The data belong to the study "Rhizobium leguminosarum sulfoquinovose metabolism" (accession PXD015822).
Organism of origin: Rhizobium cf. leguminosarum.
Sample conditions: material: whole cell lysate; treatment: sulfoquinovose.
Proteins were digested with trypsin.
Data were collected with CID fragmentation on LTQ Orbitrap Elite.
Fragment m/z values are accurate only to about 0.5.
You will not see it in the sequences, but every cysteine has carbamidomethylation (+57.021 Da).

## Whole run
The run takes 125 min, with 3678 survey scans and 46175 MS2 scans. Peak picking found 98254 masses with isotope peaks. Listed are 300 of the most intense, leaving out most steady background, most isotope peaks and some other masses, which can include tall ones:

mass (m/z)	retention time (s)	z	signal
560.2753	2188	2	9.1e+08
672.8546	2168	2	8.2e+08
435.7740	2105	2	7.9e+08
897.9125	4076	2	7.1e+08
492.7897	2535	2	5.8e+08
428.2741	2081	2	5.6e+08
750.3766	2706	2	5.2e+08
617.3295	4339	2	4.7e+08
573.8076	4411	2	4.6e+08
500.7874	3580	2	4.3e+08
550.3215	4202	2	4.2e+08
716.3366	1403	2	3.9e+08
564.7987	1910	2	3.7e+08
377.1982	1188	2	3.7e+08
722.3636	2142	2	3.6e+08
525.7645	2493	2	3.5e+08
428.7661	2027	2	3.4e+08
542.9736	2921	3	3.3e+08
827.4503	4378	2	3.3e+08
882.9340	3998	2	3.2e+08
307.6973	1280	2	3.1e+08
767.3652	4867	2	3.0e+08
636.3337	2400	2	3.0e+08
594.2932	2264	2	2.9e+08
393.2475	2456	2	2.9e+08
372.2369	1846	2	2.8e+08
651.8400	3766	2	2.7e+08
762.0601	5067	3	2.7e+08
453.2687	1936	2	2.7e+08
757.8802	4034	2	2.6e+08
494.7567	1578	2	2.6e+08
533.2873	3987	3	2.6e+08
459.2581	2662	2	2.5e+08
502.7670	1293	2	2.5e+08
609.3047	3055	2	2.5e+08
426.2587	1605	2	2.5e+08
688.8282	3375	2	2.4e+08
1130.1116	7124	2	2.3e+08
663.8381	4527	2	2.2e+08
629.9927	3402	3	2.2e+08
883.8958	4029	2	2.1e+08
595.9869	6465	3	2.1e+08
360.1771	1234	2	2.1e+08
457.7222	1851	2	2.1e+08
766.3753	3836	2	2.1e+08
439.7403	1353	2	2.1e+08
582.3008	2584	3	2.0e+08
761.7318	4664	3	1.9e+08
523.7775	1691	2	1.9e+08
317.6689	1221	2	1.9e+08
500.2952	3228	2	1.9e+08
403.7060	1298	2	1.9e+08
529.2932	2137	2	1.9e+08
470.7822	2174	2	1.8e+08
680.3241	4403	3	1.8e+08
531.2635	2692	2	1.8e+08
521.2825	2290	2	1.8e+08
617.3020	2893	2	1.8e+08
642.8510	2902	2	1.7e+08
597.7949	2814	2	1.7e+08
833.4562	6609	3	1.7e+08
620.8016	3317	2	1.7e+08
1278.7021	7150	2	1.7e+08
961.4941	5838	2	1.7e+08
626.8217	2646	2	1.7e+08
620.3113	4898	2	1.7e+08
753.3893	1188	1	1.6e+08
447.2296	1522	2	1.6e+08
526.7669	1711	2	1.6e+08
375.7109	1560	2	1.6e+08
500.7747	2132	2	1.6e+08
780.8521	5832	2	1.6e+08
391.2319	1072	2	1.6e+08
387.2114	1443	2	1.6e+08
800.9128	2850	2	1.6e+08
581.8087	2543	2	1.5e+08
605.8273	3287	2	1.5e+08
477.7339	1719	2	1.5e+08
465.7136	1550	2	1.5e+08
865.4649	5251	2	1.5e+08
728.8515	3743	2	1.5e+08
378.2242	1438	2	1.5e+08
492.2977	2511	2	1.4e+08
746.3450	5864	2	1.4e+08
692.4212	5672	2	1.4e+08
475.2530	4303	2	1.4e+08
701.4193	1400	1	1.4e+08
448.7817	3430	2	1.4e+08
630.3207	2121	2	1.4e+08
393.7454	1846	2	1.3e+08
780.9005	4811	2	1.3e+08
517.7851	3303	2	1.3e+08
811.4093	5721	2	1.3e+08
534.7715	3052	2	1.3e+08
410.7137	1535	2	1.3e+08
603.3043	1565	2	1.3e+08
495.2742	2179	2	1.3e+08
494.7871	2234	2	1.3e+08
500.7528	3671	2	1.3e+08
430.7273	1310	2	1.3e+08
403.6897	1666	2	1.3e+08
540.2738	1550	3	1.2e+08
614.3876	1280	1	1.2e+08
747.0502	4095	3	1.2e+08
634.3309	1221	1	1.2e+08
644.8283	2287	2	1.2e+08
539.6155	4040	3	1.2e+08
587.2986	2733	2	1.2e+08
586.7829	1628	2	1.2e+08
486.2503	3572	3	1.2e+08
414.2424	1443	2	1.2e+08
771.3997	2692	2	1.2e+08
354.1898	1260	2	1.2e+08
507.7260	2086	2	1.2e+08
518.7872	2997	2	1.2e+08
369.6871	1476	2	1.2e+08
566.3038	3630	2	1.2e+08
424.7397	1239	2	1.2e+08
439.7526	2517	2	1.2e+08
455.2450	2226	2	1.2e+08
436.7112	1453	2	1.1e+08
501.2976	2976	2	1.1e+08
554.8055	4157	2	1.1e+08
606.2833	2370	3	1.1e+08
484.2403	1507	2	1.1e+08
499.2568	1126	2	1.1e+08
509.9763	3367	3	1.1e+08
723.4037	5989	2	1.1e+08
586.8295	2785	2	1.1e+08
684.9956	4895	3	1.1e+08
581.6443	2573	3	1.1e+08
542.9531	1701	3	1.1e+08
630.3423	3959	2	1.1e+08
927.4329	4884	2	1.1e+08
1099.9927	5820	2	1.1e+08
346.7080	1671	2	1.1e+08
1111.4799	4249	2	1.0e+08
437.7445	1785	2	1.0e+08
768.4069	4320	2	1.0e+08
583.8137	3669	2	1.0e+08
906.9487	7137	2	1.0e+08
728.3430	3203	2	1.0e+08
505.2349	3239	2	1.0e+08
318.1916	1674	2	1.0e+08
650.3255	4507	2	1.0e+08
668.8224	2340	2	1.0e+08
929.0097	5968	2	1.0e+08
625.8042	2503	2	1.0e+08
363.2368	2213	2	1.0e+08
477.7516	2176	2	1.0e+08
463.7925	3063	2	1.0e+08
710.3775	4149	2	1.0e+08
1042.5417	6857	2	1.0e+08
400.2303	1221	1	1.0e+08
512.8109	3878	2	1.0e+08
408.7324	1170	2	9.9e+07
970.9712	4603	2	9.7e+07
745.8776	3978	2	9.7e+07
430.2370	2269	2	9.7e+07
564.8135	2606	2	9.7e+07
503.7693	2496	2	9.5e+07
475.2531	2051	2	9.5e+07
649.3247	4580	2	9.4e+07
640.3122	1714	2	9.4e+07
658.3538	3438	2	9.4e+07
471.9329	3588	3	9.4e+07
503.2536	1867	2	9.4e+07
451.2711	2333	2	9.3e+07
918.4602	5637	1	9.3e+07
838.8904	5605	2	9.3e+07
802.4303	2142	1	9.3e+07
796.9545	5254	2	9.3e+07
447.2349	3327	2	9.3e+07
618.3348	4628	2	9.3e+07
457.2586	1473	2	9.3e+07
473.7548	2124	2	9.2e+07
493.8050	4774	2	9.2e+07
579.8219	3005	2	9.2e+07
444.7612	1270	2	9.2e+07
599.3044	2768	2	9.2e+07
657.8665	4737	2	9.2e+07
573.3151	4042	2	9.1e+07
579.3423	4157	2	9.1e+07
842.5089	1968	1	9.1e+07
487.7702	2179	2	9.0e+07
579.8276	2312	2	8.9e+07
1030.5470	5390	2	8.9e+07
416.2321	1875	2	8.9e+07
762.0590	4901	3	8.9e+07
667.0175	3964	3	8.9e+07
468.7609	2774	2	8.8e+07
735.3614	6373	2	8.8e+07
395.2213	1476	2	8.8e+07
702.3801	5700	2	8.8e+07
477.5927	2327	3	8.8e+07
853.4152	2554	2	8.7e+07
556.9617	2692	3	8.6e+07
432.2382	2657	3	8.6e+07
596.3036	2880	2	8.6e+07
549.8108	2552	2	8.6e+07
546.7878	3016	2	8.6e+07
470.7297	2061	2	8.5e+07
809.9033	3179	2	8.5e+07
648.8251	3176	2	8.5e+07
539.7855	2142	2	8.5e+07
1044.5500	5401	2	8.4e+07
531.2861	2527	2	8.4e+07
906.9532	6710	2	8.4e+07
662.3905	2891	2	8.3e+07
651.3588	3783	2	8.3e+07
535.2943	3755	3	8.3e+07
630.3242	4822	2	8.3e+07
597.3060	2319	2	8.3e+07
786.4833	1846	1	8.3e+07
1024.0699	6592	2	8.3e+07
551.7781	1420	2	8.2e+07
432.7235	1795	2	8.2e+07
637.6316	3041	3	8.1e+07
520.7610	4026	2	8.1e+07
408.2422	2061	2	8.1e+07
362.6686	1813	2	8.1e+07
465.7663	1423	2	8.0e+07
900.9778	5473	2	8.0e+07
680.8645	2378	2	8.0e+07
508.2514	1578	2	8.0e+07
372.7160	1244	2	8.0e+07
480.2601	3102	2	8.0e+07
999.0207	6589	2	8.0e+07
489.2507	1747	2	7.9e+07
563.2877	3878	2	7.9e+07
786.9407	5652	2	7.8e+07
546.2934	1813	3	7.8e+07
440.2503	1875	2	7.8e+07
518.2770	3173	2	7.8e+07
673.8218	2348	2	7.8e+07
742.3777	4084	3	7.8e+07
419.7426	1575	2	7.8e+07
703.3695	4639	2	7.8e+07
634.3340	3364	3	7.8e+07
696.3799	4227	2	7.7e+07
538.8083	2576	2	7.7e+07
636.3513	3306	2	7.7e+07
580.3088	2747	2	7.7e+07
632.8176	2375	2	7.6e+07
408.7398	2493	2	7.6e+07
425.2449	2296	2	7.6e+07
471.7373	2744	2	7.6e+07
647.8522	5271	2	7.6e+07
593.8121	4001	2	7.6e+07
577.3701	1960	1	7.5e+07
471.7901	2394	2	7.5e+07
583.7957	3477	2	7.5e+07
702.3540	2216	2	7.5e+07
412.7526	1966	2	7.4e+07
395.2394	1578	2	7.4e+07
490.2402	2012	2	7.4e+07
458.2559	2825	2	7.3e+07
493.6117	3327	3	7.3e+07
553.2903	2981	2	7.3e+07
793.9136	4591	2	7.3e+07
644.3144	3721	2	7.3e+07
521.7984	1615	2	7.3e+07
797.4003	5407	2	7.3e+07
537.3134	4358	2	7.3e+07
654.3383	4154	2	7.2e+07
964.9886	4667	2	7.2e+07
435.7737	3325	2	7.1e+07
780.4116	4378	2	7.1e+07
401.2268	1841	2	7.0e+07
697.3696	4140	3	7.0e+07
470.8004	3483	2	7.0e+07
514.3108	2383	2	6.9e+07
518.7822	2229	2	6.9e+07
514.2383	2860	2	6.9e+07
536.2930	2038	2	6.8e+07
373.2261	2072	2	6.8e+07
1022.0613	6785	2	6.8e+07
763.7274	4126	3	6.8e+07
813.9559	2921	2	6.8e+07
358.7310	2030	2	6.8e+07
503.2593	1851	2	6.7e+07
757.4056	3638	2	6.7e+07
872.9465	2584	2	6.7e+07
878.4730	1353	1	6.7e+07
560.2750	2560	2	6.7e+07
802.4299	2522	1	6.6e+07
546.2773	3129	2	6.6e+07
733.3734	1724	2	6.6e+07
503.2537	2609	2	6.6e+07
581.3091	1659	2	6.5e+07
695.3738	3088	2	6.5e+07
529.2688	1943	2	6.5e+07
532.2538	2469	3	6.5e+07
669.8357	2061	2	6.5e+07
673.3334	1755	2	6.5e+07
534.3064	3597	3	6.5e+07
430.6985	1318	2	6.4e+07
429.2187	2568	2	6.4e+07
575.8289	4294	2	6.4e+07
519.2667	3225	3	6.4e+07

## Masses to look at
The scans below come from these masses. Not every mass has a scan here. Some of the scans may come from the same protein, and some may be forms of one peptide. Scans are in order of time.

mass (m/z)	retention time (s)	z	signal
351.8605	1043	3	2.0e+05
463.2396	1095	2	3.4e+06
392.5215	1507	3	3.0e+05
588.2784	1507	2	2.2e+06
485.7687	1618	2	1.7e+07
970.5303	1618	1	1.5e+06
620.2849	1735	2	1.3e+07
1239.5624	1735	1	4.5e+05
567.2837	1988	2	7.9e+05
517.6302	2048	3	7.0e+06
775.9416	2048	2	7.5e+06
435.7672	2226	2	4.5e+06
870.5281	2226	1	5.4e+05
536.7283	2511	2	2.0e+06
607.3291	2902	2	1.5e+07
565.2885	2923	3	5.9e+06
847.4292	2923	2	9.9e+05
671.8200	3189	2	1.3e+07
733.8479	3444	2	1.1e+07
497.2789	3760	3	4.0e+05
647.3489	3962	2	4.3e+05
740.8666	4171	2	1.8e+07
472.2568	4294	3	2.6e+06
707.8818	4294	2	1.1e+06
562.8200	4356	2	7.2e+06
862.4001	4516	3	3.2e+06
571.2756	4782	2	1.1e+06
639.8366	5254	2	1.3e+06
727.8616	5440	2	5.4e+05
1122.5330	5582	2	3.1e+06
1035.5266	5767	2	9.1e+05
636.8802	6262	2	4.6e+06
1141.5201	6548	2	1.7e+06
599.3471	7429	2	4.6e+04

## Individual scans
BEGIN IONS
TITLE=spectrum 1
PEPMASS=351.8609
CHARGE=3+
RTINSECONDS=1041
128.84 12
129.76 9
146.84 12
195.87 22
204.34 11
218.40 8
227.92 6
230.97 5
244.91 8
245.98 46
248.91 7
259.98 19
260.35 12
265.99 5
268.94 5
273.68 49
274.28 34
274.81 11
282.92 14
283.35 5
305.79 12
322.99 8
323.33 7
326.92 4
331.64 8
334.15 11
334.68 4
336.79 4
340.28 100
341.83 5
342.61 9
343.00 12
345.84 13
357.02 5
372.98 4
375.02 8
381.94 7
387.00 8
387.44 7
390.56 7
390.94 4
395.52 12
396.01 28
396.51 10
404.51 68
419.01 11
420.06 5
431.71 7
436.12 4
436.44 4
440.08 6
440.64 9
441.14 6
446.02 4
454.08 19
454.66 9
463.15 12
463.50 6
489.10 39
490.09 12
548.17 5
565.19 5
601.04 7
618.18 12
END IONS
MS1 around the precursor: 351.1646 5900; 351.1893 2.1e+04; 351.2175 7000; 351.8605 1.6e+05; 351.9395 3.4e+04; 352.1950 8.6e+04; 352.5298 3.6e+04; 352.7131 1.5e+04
Peak identities:
y_1: 146.84
y_2: 245.98
y_3: 375.02
y_4: 489.10
y_4^2: 244.91
y_5: 618.18
y_8^2: 463.15
b_2: 265.99
b_3: 322.99
b_4: 436.12
b_4^2: 218.40
b_5: 565.19
b_5^2: 282.92
b_6^2: 340.28
b_7^2: 404.51
b_5-H2O^2: 274.28
b_8^2 or y_8-H2O^2: 454.08
precursor-H2O^3: 345.84
y_4 isotope: 490.09
First choice: KHGLENEVK (confidence 0.99)

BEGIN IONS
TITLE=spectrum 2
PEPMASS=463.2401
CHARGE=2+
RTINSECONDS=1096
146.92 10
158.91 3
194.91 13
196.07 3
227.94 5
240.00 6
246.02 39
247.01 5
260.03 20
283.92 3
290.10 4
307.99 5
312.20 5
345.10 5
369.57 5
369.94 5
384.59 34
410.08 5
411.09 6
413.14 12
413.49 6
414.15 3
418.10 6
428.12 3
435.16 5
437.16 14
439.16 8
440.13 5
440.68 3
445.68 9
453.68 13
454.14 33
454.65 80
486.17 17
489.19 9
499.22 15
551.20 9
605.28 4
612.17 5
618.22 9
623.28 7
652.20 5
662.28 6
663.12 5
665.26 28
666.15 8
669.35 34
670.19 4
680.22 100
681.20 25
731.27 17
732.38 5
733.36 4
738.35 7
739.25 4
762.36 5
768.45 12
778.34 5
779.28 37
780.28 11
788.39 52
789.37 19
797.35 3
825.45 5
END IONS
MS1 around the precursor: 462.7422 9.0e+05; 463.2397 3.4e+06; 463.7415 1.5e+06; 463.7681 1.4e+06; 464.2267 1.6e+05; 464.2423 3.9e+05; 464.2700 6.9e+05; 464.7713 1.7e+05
Against scan 1, this peptide measures about 128.10 Da lighter. Shared peaks include that scan's y_1, y_2, y_4 and y_5. Shifted by that mass: scan 1's b_3 to 194.91 (b_2 here), b_4 to 307.99 (b_3 here), b_5 to 437.16 (b_4 here).
Peak identities:
y_1: 146.92
y_2: 246.02
y_4: 489.19
y_5: 618.22
y_6: 731.27
y_7: 788.39
b_2: 194.91
b_3: 307.99
b_4: 437.16
b_5: 551.20
b_6: 680.22
b_7: 779.28
b_3-H2O: 290.10
b_6-H2O: 662.28
b_7-NH3: 762.36
a_6: 652.20
precursor-H2O^2: 454.14
b_6 isotope: 681.20
y_6 isotope: 732.38
b_7 isotope: 780.28
y_7 isotope: 789.37
First choice: HGLENEVK (confidence 0.99)

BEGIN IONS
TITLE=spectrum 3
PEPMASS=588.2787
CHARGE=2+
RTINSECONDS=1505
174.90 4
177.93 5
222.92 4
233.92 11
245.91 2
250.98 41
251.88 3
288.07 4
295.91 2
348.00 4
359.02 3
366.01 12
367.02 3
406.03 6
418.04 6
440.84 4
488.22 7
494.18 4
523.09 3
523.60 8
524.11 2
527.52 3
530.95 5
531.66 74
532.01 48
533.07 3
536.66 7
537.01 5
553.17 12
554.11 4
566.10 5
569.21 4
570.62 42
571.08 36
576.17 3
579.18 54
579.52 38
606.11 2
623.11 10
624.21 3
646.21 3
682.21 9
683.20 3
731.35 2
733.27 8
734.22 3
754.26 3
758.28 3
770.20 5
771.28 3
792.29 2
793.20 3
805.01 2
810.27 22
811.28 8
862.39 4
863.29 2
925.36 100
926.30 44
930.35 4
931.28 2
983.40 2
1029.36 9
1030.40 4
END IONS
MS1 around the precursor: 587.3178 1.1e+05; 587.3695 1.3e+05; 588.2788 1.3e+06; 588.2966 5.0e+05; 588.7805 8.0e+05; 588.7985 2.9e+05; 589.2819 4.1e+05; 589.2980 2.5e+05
Peak identities:
y_3: 406.03
y_4: 553.17
y_5: 682.21
y_6: 810.27
y_7: 925.36
y_8^2: 531.66
b_2: 250.98
b_3: 366.01
b_4: 494.18
b_5: 623.11
b_6: 770.20
b_7: 930.35
b_8: 1029.36
y_6-H2O: 792.29
y_6-NH3: 793.20
b_2-NH3: 233.92
b_3-H2O: 348.00
b_5-NH3: 606.11
a_2: 222.92
precursor-H2O^2: 579.18
b_3 isotope: 367.02
y_4 isotope: 554.11
b_5 isotope: 624.21
y_5 isotope: 683.20
b_6 isotope: 771.28
y_6 isotope: 811.28
y_7 isotope: 926.30
b_7 isotope: 931.28
b_8 isotope: 1030.40
First choice: LHDQEFCVK (confidence 0.99)

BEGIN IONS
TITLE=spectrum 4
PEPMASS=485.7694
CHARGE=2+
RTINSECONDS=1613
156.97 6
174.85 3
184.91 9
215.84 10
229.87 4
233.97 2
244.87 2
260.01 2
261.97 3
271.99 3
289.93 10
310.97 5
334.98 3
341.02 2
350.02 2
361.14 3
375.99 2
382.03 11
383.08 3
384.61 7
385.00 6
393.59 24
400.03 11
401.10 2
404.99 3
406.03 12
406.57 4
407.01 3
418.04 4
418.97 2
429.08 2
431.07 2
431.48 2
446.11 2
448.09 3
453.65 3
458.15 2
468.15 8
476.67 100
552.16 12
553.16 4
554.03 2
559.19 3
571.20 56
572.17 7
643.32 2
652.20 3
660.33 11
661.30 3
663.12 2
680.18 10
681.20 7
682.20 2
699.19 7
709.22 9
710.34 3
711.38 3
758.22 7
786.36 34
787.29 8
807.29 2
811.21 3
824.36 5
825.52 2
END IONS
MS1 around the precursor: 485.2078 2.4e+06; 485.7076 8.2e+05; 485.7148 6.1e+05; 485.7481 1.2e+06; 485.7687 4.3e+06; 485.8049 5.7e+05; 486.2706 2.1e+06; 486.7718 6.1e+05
Peak identities:
y_2: 289.93
y_3: 361.14
y_5: 571.20
y_6: 699.19
y_7: 786.36
y_7^2: 393.59
b_2: 184.91
b_4: 400.03
b_4-H2O: 382.03
precursor-H2O^2: 476.67
b_4 isotope: 401.10
y_5 isotope: 572.17
y_7 isotope: 787.29
First choice: ALSQPLADR (confidence 0.98)

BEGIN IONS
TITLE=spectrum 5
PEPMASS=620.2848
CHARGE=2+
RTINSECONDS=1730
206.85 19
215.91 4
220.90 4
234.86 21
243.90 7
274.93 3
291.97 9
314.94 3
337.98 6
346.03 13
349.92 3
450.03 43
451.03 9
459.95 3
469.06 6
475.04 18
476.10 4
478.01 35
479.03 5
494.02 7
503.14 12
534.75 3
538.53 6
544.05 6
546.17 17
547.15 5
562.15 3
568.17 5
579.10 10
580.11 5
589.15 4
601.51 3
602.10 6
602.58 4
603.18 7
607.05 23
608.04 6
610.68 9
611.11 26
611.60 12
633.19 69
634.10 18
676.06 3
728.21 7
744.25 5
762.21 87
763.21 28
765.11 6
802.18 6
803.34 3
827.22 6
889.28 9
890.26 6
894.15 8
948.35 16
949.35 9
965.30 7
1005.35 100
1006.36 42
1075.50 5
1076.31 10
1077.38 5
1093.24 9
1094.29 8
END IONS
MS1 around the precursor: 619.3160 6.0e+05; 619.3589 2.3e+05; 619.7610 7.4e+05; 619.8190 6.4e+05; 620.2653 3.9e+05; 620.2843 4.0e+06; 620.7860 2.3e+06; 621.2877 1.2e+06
Peak identities:
y_3: 346.03
y_4: 475.04
y_5: 546.17
y_6: 633.19
y_7: 762.21
y_8: 948.35
y_9: 1005.35
y_9^2: 503.14
y_10: 1076.31
b_2: 234.86
b_3: 291.97
b_4: 478.01
b_5: 607.05
b_7: 765.11
b_8: 894.15
b_9: 965.30
b_10: 1093.24
y_7-H2O: 744.25
b_4-H2O: 459.95
b_5-H2O: 589.15
b_6-H2O: 676.06
a_2: 206.85
a_4: 450.03
a_5: 579.10
precursor-H2O^2: 611.11
y_4 isotope: 476.10
b_4 isotope: 479.03
y_5 isotope: 547.15
b_5 isotope: 608.04
y_6 isotope: 634.10
y_7 isotope: 763.21
y_8 isotope: 949.35
y_9 isotope: 1006.36
y_10 isotope: 1077.38
b_10 isotope: 1094.29
First choice: YAGWESAEAQK (confidence 0.99)

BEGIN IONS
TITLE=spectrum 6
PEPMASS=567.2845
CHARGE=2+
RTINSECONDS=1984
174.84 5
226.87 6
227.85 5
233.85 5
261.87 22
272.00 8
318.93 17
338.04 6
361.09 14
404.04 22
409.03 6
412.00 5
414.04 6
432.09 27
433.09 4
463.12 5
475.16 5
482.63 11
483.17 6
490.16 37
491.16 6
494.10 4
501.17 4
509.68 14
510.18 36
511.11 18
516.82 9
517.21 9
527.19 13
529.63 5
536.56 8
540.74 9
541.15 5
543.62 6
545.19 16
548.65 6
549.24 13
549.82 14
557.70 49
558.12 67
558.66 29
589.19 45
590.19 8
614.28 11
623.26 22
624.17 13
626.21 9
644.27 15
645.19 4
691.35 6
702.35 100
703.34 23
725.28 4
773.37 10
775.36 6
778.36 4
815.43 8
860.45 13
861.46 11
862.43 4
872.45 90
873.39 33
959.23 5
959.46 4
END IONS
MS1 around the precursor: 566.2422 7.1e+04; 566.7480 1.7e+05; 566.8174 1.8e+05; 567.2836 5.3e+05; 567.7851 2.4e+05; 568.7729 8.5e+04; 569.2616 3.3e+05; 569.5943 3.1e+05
Peak identities:
y_3: 361.09
y_4: 490.16
y_5: 589.19
y_6: 702.35
y_7: 815.43
y_8: 872.45
y_9^2: 516.82
b_2: 261.87
b_3: 318.93
b_4: 432.09
b_5: 545.19
b_6: 644.27
b_7: 773.37
b_9: 959.23
b_4-H2O: 414.04
b_5-H2O: 527.19
b_6-H2O: 626.21
a_4: 404.04
precursor-H2O^2: 558.12
b_4 isotope: 433.09
y_4 isotope: 491.16
y_5 isotope: 590.19
b_6 isotope: 645.19
y_6 isotope: 703.34
y_8 isotope: 873.39
First choice: TCGILVEGER (confidence 0.99)

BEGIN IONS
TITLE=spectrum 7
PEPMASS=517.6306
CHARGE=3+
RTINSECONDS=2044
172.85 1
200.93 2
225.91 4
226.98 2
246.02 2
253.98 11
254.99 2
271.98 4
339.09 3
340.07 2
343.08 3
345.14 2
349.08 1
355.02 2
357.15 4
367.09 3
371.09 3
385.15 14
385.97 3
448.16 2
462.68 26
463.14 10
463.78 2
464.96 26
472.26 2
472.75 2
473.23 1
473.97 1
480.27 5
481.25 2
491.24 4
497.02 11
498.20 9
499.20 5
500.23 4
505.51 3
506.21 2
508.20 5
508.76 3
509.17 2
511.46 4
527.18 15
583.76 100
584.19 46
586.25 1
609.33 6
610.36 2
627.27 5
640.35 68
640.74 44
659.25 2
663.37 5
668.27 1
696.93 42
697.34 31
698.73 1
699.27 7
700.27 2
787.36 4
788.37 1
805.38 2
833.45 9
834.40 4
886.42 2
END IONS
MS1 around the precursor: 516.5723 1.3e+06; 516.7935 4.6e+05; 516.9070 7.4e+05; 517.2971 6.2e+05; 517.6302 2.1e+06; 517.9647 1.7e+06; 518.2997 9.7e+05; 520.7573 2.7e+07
Peak identities:
y_3: 345.14
y_6: 699.27
y_8^2: 462.68
y_9^2: 527.18
y_10^2: 583.76
y_11^2: 640.35
y_12^2: 696.93
y_12^3: 464.96
b_3: 271.98
b_4: 385.15
b_6: 627.27
b_3-H2O: 253.98
b_4-H2O: 367.09
b_5-H2O: 480.27
b_6-H2O: 609.33
a_4: 357.15
b_4 isotope: 385.97
b_5-H2O isotope: 481.25
b_6-H2O isotope: 610.36
y_6 isotope: 700.27
First choice: GTILIEPKPQEPTK (confidence 0.99)

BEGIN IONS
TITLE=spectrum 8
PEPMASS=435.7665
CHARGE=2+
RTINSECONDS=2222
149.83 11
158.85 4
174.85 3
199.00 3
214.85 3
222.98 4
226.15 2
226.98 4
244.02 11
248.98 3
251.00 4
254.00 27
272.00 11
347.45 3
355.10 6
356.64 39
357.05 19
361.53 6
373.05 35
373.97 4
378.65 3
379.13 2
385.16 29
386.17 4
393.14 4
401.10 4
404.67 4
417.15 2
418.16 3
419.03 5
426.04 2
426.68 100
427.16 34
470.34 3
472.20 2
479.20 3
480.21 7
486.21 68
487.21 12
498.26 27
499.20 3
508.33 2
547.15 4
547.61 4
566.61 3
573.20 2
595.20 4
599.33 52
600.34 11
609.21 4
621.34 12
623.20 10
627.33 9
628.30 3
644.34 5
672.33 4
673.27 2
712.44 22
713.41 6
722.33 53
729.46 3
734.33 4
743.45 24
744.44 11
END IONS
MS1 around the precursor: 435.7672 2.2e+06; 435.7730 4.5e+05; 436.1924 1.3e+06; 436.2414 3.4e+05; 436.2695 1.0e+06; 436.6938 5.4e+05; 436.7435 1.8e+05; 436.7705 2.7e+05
Against scan 7, the neutral mass is about 680.35 Da lighter. Shared peaks include that scan's b_3, b_4 and b_6. Moved by the same mass, divided by the ion's charge: that scan's y_12^2 to 356.64 (y_6^2 here).
Peak identities:
y_3: 373.05
y_4: 486.21
y_5: 599.33
y_6: 712.44
y_6^2: 356.64
b_3: 272.00
b_4: 385.16
b_5: 498.26
b_6: 627.33
y_3-H2O: 355.10
b_3-H2O: 254.00
b_5-H2O: 480.21
b_6-H2O: 609.21
y_2 or a_3: 244.02
precursor-H2O^2: 426.68
y_3 isotope: 373.97
b_4 isotope: 386.17
y_4 isotope: 487.21
b_5 isotope: 499.20
y_5 isotope: 600.34
b_6 isotope: 628.30
y_6 isotope: 713.41
First choice: GTILIEPK (confidence 0.99)

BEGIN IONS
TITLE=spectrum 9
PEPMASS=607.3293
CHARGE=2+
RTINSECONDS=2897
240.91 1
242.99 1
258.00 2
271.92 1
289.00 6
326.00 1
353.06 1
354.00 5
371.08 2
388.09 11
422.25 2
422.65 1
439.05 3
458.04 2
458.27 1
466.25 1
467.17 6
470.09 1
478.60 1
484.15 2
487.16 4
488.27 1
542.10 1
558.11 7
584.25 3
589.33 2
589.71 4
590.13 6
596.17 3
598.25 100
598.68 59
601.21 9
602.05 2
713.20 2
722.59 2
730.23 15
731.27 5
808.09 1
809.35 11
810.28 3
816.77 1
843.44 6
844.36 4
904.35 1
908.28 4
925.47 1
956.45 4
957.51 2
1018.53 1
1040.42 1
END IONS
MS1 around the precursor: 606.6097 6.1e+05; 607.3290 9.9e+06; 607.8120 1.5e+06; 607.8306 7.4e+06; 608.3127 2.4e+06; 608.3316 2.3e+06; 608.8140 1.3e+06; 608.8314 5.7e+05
Peak identities:
y_2: 289.00
y_3: 388.09
y_4: 487.16
y_5: 601.21
y_6: 730.23
y_7: 843.44
y_7^2: 422.25
y_8: 956.45
y_5-NH3: 584.25
b_3-NH3: 354.00
b_4-NH3: 467.17
b_5-NH3: 596.17
b_7-NH3: 809.35
b_8-NH3: 908.28
precursor-H2O^2: 598.25
y_4 isotope: 488.27
y_5 isotope: 602.05
y_6 isotope: 731.27
b_7-NH3 isotope: 810.28
y_7 isotope: 844.36
y_8 isotope: 957.51
First choice: QELLENVVNR (confidence 0.99)

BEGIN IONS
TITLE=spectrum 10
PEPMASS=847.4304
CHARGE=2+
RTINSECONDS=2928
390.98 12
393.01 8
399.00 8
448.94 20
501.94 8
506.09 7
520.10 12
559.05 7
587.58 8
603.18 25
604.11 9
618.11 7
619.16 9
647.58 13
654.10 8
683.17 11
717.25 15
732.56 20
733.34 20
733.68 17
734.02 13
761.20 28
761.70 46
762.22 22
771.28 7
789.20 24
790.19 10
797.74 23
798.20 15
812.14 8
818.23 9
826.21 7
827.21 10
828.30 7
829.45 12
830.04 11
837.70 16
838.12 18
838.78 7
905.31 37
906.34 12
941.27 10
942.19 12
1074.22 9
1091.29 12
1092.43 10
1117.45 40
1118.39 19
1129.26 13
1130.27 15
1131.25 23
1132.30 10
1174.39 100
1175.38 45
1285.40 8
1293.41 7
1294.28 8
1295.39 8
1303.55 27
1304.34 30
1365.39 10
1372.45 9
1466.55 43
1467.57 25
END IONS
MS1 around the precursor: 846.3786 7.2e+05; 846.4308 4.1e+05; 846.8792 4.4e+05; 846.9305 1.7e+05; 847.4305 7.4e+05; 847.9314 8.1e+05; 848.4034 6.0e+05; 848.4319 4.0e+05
Peak identities:
y_3: 393.01
y_4: 506.09
y_5: 603.18
y_6: 717.25
y_7: 818.23
y_8: 905.31
y_10: 1117.45
y_11: 1174.39
y_11^2: 587.58
y_12: 1303.55
y_13: 1466.55
y_14^2: 797.74
b_3: 390.98
b_4: 520.10
b_7: 789.20
b_10: 1091.29
b_13: 1372.45
b_7-H2O: 771.28
a_7: 761.20
y_5 isotope: 604.11
b_7 isotope: 790.19
y_8 isotope: 906.34
b_10 isotope: 1092.43
y_10 isotope: 1118.39
y_11 isotope: 1175.38
y_13 isotope: 1467.57
First choice: VKYEGPDSTNPLAFR (confidence 0.99)

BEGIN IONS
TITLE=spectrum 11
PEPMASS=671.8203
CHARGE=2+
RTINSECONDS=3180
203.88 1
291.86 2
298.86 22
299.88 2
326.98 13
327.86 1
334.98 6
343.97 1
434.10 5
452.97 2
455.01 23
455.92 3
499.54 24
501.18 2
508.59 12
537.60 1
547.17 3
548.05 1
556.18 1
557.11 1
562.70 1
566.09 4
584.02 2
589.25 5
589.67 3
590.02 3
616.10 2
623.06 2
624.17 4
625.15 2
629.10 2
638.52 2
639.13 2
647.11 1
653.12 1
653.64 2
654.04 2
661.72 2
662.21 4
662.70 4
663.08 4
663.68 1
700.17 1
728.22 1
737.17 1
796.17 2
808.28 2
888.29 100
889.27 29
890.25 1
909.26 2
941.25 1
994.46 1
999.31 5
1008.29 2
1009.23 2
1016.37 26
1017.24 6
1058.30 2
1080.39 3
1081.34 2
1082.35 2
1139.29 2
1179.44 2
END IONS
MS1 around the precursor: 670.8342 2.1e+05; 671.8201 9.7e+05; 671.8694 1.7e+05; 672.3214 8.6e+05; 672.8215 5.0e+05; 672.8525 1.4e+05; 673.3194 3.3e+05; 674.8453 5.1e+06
Peak identities:
y_3: 334.98
y_4: 434.10
y_5: 547.17
y_8: 888.29
y_9: 1016.37
y_9^2: 508.59
b_2: 326.98
b_3: 455.01
b_6: 796.17
b_7: 909.26
b_8: 1008.29
b_9: 1139.29
y_9-NH3: 999.31
y_9-H2O^2: 499.54
a_2: 298.86
a_5: 639.13
precursor-H2O^2: 662.70
b_3 isotope: 455.92
y_5 isotope: 548.05
y_8 isotope: 889.27
b_8 isotope: 1009.23
y_9 isotope: 1017.24
First choice: YYQPDEIVMGK (confidence 0.98)

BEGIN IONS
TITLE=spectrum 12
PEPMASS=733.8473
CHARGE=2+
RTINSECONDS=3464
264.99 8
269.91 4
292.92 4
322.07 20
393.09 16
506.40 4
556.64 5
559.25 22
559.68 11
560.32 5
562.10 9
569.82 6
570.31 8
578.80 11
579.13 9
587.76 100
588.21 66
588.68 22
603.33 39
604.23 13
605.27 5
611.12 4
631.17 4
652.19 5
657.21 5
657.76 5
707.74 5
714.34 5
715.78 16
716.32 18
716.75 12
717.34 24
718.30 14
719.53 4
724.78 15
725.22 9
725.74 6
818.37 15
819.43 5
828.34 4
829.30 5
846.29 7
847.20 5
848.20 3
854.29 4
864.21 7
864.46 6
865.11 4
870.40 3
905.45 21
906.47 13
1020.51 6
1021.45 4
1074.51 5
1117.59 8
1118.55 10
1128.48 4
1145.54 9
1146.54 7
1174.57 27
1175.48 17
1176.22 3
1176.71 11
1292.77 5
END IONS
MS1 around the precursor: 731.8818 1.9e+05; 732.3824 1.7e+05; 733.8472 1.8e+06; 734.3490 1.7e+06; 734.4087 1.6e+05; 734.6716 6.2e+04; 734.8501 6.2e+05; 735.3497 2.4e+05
Relative to scan 10, this peptide measures about 227.17 Da lighter. The peaks in common include scan 10's y_4, y_5, y_6, y_7, y_8, y_10, y_11 and y_11^2. Shifted by that mass: that scan's b_4 to 292.92 (b_2 here), b_7 to 562.10 (b_5 here), b_10 to 864.21 (b_8 here), b_13 to 1145.54 (b_11 here).
Peak identities:
y_3: 393.09
y_4: 506.40
y_5: 603.33
y_6: 717.34
y_7: 818.37
y_8: 905.45
y_9: 1020.51
y_10: 1117.59
y_10^2: 559.25
y_11: 1174.57
y_11^2: 587.76
y_12^2: 652.19
b_2: 292.92
b_5: 562.10
b_8: 864.21
b_10: 1074.51
b_11: 1145.54
y_11-H2O^2: 578.80
b_6-H2O: 631.17
b_8-H2O: 846.29
b_11-NH3: 1128.48
a_2: 264.99
a_3 or y_2: 322.07
precursor-H2O^2: 724.78
y_5 isotope: 604.23
y_6 isotope: 718.30
y_7 isotope: 819.43
y_8 isotope: 906.47
y_9 isotope: 1021.45
b_11 isotope: 1146.54
y_11 isotope: 1175.48
First choice: YEGPDSTNPLAFR (confidence 0.99)

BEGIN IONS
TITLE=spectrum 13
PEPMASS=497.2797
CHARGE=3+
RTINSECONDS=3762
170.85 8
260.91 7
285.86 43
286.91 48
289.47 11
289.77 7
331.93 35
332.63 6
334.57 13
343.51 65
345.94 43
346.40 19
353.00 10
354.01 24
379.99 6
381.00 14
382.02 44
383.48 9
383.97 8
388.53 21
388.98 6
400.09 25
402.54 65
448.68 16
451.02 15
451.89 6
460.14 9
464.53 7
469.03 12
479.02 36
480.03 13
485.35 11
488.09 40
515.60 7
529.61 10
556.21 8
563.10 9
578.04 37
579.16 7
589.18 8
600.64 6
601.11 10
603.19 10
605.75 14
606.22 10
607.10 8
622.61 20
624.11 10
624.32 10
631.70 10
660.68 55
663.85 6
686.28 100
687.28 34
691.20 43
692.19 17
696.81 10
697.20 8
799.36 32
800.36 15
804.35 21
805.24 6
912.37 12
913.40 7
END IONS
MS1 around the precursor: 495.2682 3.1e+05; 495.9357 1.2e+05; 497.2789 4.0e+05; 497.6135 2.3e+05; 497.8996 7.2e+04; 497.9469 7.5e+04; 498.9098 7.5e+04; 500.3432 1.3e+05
Peak identities: nothing assigned
First choice: unidentified

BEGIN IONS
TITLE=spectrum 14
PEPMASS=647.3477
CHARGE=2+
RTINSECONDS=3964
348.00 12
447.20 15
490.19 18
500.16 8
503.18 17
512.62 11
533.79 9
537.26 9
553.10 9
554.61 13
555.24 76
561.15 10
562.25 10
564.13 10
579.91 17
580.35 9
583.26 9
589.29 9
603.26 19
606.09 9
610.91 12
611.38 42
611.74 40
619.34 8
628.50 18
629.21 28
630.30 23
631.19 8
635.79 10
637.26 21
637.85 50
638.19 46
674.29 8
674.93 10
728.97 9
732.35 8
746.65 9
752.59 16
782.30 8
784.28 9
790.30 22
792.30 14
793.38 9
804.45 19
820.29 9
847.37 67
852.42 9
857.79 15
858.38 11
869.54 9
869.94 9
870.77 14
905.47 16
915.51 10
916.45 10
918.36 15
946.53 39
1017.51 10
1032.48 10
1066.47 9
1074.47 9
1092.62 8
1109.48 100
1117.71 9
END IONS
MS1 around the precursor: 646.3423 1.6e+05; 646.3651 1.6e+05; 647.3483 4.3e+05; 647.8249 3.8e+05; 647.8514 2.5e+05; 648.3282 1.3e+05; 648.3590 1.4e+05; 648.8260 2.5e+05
Peak identities:
y_4: 490.19
y_5: 603.26
y_6: 732.35
y_7: 847.37
y_8: 946.53
y_9: 1109.48
y_9^2: 555.24
y_10^2: 611.74
b_3: 348.00
b_4: 447.20
b_5: 562.25
b_7: 804.45
b_8: 905.47
precursor-H2O^2: 637.85
First choice: AIYVDELTLEK (confidence 0.99)

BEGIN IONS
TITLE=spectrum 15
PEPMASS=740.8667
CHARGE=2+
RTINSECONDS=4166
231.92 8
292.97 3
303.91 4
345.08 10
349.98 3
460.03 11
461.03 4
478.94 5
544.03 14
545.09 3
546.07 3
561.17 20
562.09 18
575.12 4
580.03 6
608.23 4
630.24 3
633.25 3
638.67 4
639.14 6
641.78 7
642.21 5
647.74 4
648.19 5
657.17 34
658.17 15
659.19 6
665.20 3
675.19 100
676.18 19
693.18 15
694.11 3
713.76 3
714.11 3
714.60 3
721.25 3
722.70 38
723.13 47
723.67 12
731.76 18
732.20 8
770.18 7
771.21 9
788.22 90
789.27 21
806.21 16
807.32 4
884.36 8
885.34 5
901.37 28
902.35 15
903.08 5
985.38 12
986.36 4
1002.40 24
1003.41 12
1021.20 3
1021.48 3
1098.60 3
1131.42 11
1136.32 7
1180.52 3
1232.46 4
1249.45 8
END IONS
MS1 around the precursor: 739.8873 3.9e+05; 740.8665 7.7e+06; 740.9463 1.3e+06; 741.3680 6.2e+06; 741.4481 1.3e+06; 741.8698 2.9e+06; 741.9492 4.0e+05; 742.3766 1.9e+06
Peak identities:
y_2: 231.92
y_3: 345.08
y_4: 460.03
y_5: 561.17
y_6: 675.19
y_7: 788.22
y_8: 901.37
y_9: 1002.40
y_10: 1131.42
y_11^2: 647.74
b_3: 349.98
b_4: 478.94
b_5: 580.03
b_6: 693.18
b_7: 806.21
b_9: 1021.48
b_10: 1136.32
b_11: 1249.45
y_5-NH3: 544.03
y_6-H2O: 657.17
y_7-H2O: 770.18
y_7-NH3: 771.21
y_8-NH3: 884.36
y_9-NH3: 985.38
b_11-NH3: 1232.46
a_6: 665.20
precursor-H2O^2: 731.76
y_5-NH3 isotope: 545.09
y_6 isotope: 676.18
b_6 isotope: 694.11
y_7 isotope: 789.27
b_7 isotope: 807.32
y_8-NH3 isotope: 885.34
y_8 isotope: 902.35
y_9-NH3 isotope: 986.36
y_9 isotope: 1003.41
First choice: EGYETLLNTDIGR (confidence 0.99)

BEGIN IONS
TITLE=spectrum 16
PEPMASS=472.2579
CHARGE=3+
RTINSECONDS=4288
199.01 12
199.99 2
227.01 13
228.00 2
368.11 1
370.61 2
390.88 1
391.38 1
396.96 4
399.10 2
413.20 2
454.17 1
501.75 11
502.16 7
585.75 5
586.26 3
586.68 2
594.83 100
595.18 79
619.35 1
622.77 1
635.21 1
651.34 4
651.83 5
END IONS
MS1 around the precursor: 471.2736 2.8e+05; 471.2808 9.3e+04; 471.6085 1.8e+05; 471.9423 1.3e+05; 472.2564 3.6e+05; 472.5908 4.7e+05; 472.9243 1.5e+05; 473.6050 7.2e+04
Peak identities:
y_9^2: 501.75
y_10^2: 594.83
y_10^3: 396.96
y_11^2: 651.83
b_2: 227.01
b_3: 413.20
y_10-H2O^2: 585.75
a_2: 199.01
First choice: LLWGTANLFSHR (confidence 0.90)

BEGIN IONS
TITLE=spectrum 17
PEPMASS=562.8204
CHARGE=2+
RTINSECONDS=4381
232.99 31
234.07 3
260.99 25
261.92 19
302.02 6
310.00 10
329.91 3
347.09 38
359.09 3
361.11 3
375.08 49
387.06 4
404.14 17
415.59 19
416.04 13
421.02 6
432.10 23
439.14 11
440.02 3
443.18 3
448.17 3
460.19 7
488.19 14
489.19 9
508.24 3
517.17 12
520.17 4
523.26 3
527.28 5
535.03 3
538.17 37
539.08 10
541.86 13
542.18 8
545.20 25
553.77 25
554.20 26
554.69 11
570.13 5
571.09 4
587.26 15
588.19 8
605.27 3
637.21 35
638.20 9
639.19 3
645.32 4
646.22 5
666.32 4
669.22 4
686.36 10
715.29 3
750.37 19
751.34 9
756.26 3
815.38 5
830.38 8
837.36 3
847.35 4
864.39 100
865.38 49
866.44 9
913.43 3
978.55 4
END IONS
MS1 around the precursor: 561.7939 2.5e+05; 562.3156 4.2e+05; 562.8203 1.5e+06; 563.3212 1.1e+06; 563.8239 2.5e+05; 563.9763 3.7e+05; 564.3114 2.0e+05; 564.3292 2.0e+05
Peak identities:
y_2: 310.00
y_3: 439.14
y_4: 538.17
y_5: 637.21
y_6: 750.37
y_7: 864.39
b_2: 260.99
b_3: 375.08
b_4: 488.19
b_5: 587.26
b_6: 686.36
b_7: 815.38
b_8: 978.55
y_3-H2O: 421.02
y_4-H2O: 520.17
y_7-NH3: 847.35
b_6-NH3: 669.22
a_2: 232.99
a_3: 347.09
a_4: 460.19
precursor-H2O^2: 553.77
y_3 isotope: 440.02
y_4 isotope: 539.08
b_5 isotope: 588.19
y_5 isotope: 638.20
y_6 isotope: 751.34
y_7 isotope: 865.38
First choice: FLNLVVEYK (confidence 0.99)

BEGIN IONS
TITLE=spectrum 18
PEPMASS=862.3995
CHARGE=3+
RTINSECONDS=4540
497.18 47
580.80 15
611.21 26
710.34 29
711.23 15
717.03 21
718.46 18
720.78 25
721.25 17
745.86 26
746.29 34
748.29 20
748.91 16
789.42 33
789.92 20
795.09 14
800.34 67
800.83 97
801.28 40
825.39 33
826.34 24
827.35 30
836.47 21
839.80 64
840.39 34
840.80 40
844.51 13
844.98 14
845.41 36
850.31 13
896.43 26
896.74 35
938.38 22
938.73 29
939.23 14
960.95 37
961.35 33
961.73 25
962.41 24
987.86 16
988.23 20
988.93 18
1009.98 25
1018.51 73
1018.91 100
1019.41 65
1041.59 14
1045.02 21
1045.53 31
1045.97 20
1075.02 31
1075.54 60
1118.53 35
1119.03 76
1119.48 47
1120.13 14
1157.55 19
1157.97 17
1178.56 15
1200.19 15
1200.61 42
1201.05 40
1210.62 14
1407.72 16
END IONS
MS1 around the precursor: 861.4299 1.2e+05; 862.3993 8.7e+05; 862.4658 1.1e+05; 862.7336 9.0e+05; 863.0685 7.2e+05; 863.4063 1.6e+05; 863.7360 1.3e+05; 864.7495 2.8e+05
Peak identities:
y_4: 497.18
y_5: 611.21
y_6: 710.34
y_7: 825.39
y_10: 1178.56
y_12^2: 720.78
y_13^2: 789.42
y_14^2: 839.80
y_15^2: 896.74
y_16^2: 960.95
y_17^2: 1018.91
y_18^2: 1075.02
y_19^2: 1119.03
y_19^3: 746.29
y_20^2: 1200.19
b_12: 1407.72
b_16^2: 938.73
b_17^2: 988.23
b_18^2: 1045.02
b_20^2: 1157.55
y_6 isotope: 711.23
First choice: GEYSLDEITHYVESHDVNPQPR (confidence 0.99)

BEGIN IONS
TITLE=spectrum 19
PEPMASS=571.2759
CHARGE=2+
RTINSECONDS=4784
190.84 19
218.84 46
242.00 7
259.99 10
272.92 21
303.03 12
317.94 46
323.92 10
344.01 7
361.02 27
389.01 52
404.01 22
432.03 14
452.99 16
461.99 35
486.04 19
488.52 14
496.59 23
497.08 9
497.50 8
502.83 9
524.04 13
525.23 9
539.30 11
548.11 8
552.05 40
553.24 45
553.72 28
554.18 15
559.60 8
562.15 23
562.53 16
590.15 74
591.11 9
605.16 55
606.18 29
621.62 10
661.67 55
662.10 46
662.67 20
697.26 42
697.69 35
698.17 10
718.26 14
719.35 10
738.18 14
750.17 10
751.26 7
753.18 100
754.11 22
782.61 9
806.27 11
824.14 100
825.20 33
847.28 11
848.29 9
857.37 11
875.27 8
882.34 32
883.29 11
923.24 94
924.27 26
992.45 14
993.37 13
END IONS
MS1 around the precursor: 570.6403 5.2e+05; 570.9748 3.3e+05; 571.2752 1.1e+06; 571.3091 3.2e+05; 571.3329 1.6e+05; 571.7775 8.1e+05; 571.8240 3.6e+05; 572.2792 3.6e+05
Peak identities:
y_3: 404.01
y_4: 590.15
y_5: 753.18
y_6: 824.14
y_7: 923.24
y_7^2: 461.99
b_2: 218.84
b_3: 317.94
b_4: 389.01
b_5: 552.05
b_6: 738.18
b_7: 875.27
a_2: 190.84
a_4: 361.02
a_7: 847.28
b_8^2 or y_8-H2O^2: 488.52
precursor-H2O^2: 562.15
y_4 isotope: 591.11
y_5 isotope: 754.11
y_6 isotope: 825.20
y_7 isotope: 924.27
First choice: FAVAYWHTF (confidence 0.99)

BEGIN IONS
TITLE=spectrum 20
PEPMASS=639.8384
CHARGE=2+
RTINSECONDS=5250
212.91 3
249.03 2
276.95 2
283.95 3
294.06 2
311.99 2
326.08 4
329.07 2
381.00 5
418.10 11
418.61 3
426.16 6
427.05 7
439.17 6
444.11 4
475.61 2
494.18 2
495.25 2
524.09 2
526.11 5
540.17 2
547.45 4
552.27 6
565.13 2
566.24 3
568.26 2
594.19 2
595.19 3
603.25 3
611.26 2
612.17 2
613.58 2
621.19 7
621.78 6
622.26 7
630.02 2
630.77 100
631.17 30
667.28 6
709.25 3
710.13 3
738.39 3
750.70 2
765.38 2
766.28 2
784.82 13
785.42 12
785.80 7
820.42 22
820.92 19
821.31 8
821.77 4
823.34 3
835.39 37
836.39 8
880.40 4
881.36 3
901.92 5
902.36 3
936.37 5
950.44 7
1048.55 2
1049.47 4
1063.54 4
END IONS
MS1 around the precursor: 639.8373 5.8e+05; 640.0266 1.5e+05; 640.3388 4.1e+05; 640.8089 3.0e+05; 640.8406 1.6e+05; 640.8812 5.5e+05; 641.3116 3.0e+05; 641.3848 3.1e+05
Peak identities:
y_3: 326.08
y_4: 439.17
y_5: 552.27
y_6: 667.28
y_7: 738.39
y_8: 835.39
y_8^2: 418.10
y_9: 950.44
y_10: 1063.54
b_3: 329.07
b_4: 444.11
b_3-NH3: 311.99
b_4-H2O: 426.16
b_4-NH3: 427.05
b_5-NH3: 524.09
b_6-H2O: 594.19
b_6-NH3: 595.19
b_7-H2O: 709.25
b_8-NH3: 823.34
b_9-NH3: 936.37
b_10-H2O: 1048.55
b_10-NH3: 1049.47
precursor-H2O^2: 630.77
y_8 isotope: 836.39
First choice: QSLDPADLLIGH (confidence 0.99)

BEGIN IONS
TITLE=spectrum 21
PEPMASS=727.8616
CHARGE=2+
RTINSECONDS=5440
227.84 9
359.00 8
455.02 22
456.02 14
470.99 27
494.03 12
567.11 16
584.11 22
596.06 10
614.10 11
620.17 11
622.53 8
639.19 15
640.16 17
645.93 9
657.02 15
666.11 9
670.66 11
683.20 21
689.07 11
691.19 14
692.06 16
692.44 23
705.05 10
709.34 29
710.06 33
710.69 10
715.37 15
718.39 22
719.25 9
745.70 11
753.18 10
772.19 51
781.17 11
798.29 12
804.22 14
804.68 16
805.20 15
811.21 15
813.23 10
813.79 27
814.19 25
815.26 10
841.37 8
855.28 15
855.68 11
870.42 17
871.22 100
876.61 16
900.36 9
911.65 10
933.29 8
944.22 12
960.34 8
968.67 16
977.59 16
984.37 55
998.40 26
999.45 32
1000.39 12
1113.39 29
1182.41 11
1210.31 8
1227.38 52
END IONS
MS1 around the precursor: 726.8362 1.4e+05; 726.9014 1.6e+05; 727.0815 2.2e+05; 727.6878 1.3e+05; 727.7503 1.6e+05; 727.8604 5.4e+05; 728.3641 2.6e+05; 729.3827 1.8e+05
Peak identities:
y_4: 494.03
y_5: 657.02
y_6: 772.19
y_7: 871.22
y_8: 984.37
y_9: 1113.39
y_10: 1227.38
y_10^2: 614.10
y_11^2: 670.66
b_2: 227.84
b_4: 470.99
b_5: 584.11
b_6: 683.20
b_7: 798.29
y_5-H2O: 639.19
y_5-NH3: 640.16
b_5-NH3: 567.11
b_6-NH3: 666.11
b_7-NH3: 781.17
b_8-NH3: 944.22
a_8: 933.29
First choice: NLNEIVDYFAEK (confidence 0.99)

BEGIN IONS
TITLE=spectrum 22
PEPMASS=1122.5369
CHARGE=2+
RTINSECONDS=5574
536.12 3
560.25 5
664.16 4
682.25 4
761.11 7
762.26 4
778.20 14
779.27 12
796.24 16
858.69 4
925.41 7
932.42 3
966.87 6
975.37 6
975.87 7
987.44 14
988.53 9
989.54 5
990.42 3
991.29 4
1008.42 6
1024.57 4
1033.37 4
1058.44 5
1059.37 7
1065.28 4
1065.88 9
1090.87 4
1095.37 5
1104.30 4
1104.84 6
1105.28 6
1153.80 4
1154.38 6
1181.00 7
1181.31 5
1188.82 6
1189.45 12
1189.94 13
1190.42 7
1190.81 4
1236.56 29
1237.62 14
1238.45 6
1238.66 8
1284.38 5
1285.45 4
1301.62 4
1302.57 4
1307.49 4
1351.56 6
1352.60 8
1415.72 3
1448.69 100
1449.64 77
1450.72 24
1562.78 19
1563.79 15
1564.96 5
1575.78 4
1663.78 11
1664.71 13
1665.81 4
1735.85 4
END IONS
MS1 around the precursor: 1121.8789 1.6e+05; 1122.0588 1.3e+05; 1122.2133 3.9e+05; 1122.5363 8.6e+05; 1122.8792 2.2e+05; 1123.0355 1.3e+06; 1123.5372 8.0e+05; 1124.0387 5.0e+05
Peak identities:
y_6: 560.25
y_9: 925.41
y_10: 1024.57
y_12: 1236.56
y_13: 1351.56
y_14: 1448.69
y_15: 1562.78
y_16: 1663.78
y_20^2: 975.37
b_7: 682.25
b_8: 796.24
b_10: 1008.42
b_11: 1105.28
b_7-H2O: 664.16
b_8-H2O: 778.20
b_10-NH3: 991.29
b_13-H2O: 1301.62
b_13-NH3: 1302.57
y_12 isotope: 1237.62
y_14 isotope: 1449.64
y_15 isotope: 1563.79
y_16 isotope: 1664.71
First choice: YMSGAATNPDPDVFAFAAATVK (confidence 0.99)

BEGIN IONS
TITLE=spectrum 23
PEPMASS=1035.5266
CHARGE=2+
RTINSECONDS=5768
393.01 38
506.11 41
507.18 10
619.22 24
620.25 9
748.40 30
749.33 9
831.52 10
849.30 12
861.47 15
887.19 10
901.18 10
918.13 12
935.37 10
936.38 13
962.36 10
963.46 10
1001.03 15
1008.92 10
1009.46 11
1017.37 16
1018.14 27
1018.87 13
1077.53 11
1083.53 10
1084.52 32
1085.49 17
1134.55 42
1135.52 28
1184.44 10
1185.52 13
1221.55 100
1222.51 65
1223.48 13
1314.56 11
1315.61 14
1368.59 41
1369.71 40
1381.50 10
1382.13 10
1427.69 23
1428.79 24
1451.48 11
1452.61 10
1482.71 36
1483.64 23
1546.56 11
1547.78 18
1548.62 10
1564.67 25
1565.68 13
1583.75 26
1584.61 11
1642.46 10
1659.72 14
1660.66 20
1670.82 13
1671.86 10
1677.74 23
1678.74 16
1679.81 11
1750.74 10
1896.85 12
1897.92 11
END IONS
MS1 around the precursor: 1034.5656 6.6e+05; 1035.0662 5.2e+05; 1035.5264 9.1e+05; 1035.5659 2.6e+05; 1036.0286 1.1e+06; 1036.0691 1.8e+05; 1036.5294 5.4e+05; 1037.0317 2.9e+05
Peak identities:
y_3: 393.01
y_4: 506.11
y_5: 619.22
y_6: 748.40
y_7: 861.47
y_8: 962.36
y_9: 1077.53
y_10: 1134.55
y_11: 1221.55
y_12: 1368.59
y_13: 1482.71
y_14: 1583.75
y_15: 1670.82
y_17: 1897.92
b_8: 849.30
b_9: 936.38
b_14: 1451.48
b_15: 1564.67
b_16: 1677.74
b_15-H2O: 1546.56
b_16-H2O: 1659.72
b_16-NH3: 1660.66
y_4 isotope: 507.18
y_5 isotope: 620.25
y_6 isotope: 749.33
y_10 isotope: 1135.52
y_11 isotope: 1222.51
y_12 isotope: 1369.71
b_14 isotope: 1452.61
y_13 isotope: 1483.64
y_14 isotope: 1584.61
y_15 isotope: 1671.86
b_16 isotope: 1678.74
First choice: ATINSTNFSGDTLEIIAFR (confidence 0.99)

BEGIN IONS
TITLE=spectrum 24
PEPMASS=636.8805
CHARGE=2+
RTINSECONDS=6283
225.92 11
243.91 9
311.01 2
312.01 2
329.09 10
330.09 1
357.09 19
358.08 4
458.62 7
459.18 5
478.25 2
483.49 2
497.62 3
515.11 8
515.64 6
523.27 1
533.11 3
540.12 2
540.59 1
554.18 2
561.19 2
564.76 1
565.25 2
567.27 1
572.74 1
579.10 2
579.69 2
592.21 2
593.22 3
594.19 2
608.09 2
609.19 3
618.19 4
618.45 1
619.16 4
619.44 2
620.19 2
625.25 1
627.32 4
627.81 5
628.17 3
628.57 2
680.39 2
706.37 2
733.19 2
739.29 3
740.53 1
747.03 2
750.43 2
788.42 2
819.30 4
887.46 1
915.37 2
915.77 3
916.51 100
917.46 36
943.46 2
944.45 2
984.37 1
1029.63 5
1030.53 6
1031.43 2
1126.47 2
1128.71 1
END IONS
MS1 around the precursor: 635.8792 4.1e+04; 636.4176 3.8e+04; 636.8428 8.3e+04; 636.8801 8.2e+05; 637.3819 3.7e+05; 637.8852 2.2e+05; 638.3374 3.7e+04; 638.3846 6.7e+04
Peak identities:
y_5: 593.22
y_6: 706.37
y_7: 819.30
y_8: 916.51
y_8^2: 458.62
y_9: 1029.63
y_9^2: 515.11
b_3: 243.91
b_4: 357.09
b_7: 680.39
b_3-H2O: 225.92
a_4: 329.09
precursor-H2O^2: 627.81
b_4 isotope: 358.08
y_8 isotope: 917.46
First choice: GSVIPIIDLAFK (confidence 0.99)

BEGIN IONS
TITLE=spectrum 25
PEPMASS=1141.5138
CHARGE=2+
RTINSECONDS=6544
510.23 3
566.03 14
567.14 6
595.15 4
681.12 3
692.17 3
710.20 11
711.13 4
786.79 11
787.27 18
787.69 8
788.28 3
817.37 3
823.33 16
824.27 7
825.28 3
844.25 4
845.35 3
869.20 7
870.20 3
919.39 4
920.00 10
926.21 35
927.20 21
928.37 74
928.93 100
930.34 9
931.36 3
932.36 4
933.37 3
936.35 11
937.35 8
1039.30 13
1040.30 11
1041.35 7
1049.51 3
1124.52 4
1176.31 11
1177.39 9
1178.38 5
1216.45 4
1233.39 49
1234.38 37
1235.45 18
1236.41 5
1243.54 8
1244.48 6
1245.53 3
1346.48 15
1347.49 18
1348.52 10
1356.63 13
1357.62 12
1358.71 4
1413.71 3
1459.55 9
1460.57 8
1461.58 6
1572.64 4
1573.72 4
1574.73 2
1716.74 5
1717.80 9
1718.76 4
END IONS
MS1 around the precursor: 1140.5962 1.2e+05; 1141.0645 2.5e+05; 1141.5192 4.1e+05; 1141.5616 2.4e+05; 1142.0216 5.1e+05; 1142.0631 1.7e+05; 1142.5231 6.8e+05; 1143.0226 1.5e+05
Peak identities:
y_4: 566.03
y_5: 681.12
y_7: 869.20
y_8: 926.21
y_9: 1039.30
y_10: 1176.31
y_11: 1233.39
y_12: 1346.48
y_13: 1459.55
y_14: 1572.64
y_14^2: 787.27
y_15^2: 844.25
y_17^2: 928.93
b_6: 595.15
b_7: 710.20
b_8: 823.33
b_9: 936.35
b_10: 1049.51
b_12: 1243.54
b_13: 1356.63
b_14: 1413.71
b_17: 1716.74
y_11-NH3: 1216.45
b_7-H2O: 692.17
b_9-NH3: 919.39
b_7 isotope: 711.13
b_8 isotope: 824.27
y_7 isotope: 870.20
y_8 isotope: 927.20
b_9 isotope: 937.35
y_9 isotope: 1040.30
y_10 isotope: 1177.39
y_11 isotope: 1234.38
b_12 isotope: 1244.48
b_13 isotope: 1357.62
y_13 isotope: 1460.57
First choice: [-17.0265]-QSLDPADLLIGHIGGMDCCAR (confidence 0.90)

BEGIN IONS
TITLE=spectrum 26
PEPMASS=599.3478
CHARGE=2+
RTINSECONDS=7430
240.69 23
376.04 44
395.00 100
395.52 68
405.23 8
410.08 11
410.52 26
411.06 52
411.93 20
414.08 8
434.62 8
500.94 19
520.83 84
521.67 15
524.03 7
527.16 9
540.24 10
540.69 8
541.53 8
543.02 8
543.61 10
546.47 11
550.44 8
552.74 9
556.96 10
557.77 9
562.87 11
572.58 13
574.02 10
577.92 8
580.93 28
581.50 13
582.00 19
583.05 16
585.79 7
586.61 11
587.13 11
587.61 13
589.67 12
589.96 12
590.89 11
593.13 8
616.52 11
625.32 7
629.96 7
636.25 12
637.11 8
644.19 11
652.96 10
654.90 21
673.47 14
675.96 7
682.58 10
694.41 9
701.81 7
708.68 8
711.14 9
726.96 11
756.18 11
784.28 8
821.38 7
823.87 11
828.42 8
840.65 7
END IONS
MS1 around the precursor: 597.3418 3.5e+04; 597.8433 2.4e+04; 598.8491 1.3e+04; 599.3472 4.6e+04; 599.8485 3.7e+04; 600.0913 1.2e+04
Peak identities: nothing assigned
First choice: unknown

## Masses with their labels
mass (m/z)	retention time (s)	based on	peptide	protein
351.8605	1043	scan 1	KHGLENEVK	xylA
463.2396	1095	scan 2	HGLENEVK	xylA
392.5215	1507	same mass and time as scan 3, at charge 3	LHDQEFCVK	cheW
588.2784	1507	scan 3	LHDQEFCVK	cheW
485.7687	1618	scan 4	ALSQPLADR	xylA
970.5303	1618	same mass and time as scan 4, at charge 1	ALSQPLADR	xylA
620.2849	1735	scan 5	YAGWESAEAQK	xylA
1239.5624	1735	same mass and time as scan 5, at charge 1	YAGWESAEAQK	xylA
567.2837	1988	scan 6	TCGILVEGER	biotin--[biotin carboxyl-carrier protein] ligase (A0A444HRE3)
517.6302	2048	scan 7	GTILIEPKPQEPTK	xylA
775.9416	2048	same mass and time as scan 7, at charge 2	GTILIEPKPQEPTK	xylA
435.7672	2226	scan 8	GTILIEPK	xylA
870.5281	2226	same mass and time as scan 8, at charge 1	GTILIEPK	xylA
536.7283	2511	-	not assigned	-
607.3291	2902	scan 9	QELLENVVNR	xylA
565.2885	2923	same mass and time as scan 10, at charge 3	VKYEGPDSTNPLAFR	xylA
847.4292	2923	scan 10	VKYEGPDSTNPLAFR	xylA
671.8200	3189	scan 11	YYQPDEIVMGK	xylA
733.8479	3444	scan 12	YEGPDSTNPLAFR	xylA
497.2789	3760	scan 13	not assigned	-
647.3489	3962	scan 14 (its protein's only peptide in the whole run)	AIYVDELTLEK	N-formylglutamate amidohydrolase (A0A154IS88) (rests on one peptide)
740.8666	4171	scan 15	EGYETLLNTDIGR	a variant or close relative of xylA
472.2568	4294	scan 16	LLWGTANLFSHR	a variant or close relative of xylA
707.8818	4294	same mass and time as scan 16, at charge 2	LLWGTANLFSHR	a variant or close relative of xylA
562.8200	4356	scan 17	FLNLVVEYK	xylA
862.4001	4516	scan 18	GEYSLDEITHYVESHDVNPQPR	a variant or close relative of xylA
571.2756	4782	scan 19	FAVAYWHTF	xylA
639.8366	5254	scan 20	QSLDPADLLIGH	xylA
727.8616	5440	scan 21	NLNEIVDYFAEK	xylA
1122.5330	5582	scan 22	YMSGAATNPDPDVFAFAAATVK	xylA
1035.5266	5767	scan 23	ATINSTNFSGDTLEIIAFR	cheW
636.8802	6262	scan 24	GSVIPIIDLAFK	cheW
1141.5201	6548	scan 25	[-17.0265]-QSLDPADLLIGHIGGMDCCAR	xylA
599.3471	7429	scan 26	not assigned	-

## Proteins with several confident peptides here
- Scans 1, 2, 4, 5, 7, 8, 9, 10, 11, 12, 15, 16, 17, 18, 19, 20, 21, 22 and 25: 19 peptides of Xylose isomerase (xylA, B5ZQV6, Rhizobium leguminosarum) or of its close relatives.
- Scans 3, 23 and 24: 3 peptides of CheW-like domain family protein (cheW, A0A154ILT0, Rhizobium leguminosarum). These scans cover residues 2-29 and 60-71 of its 158 residues.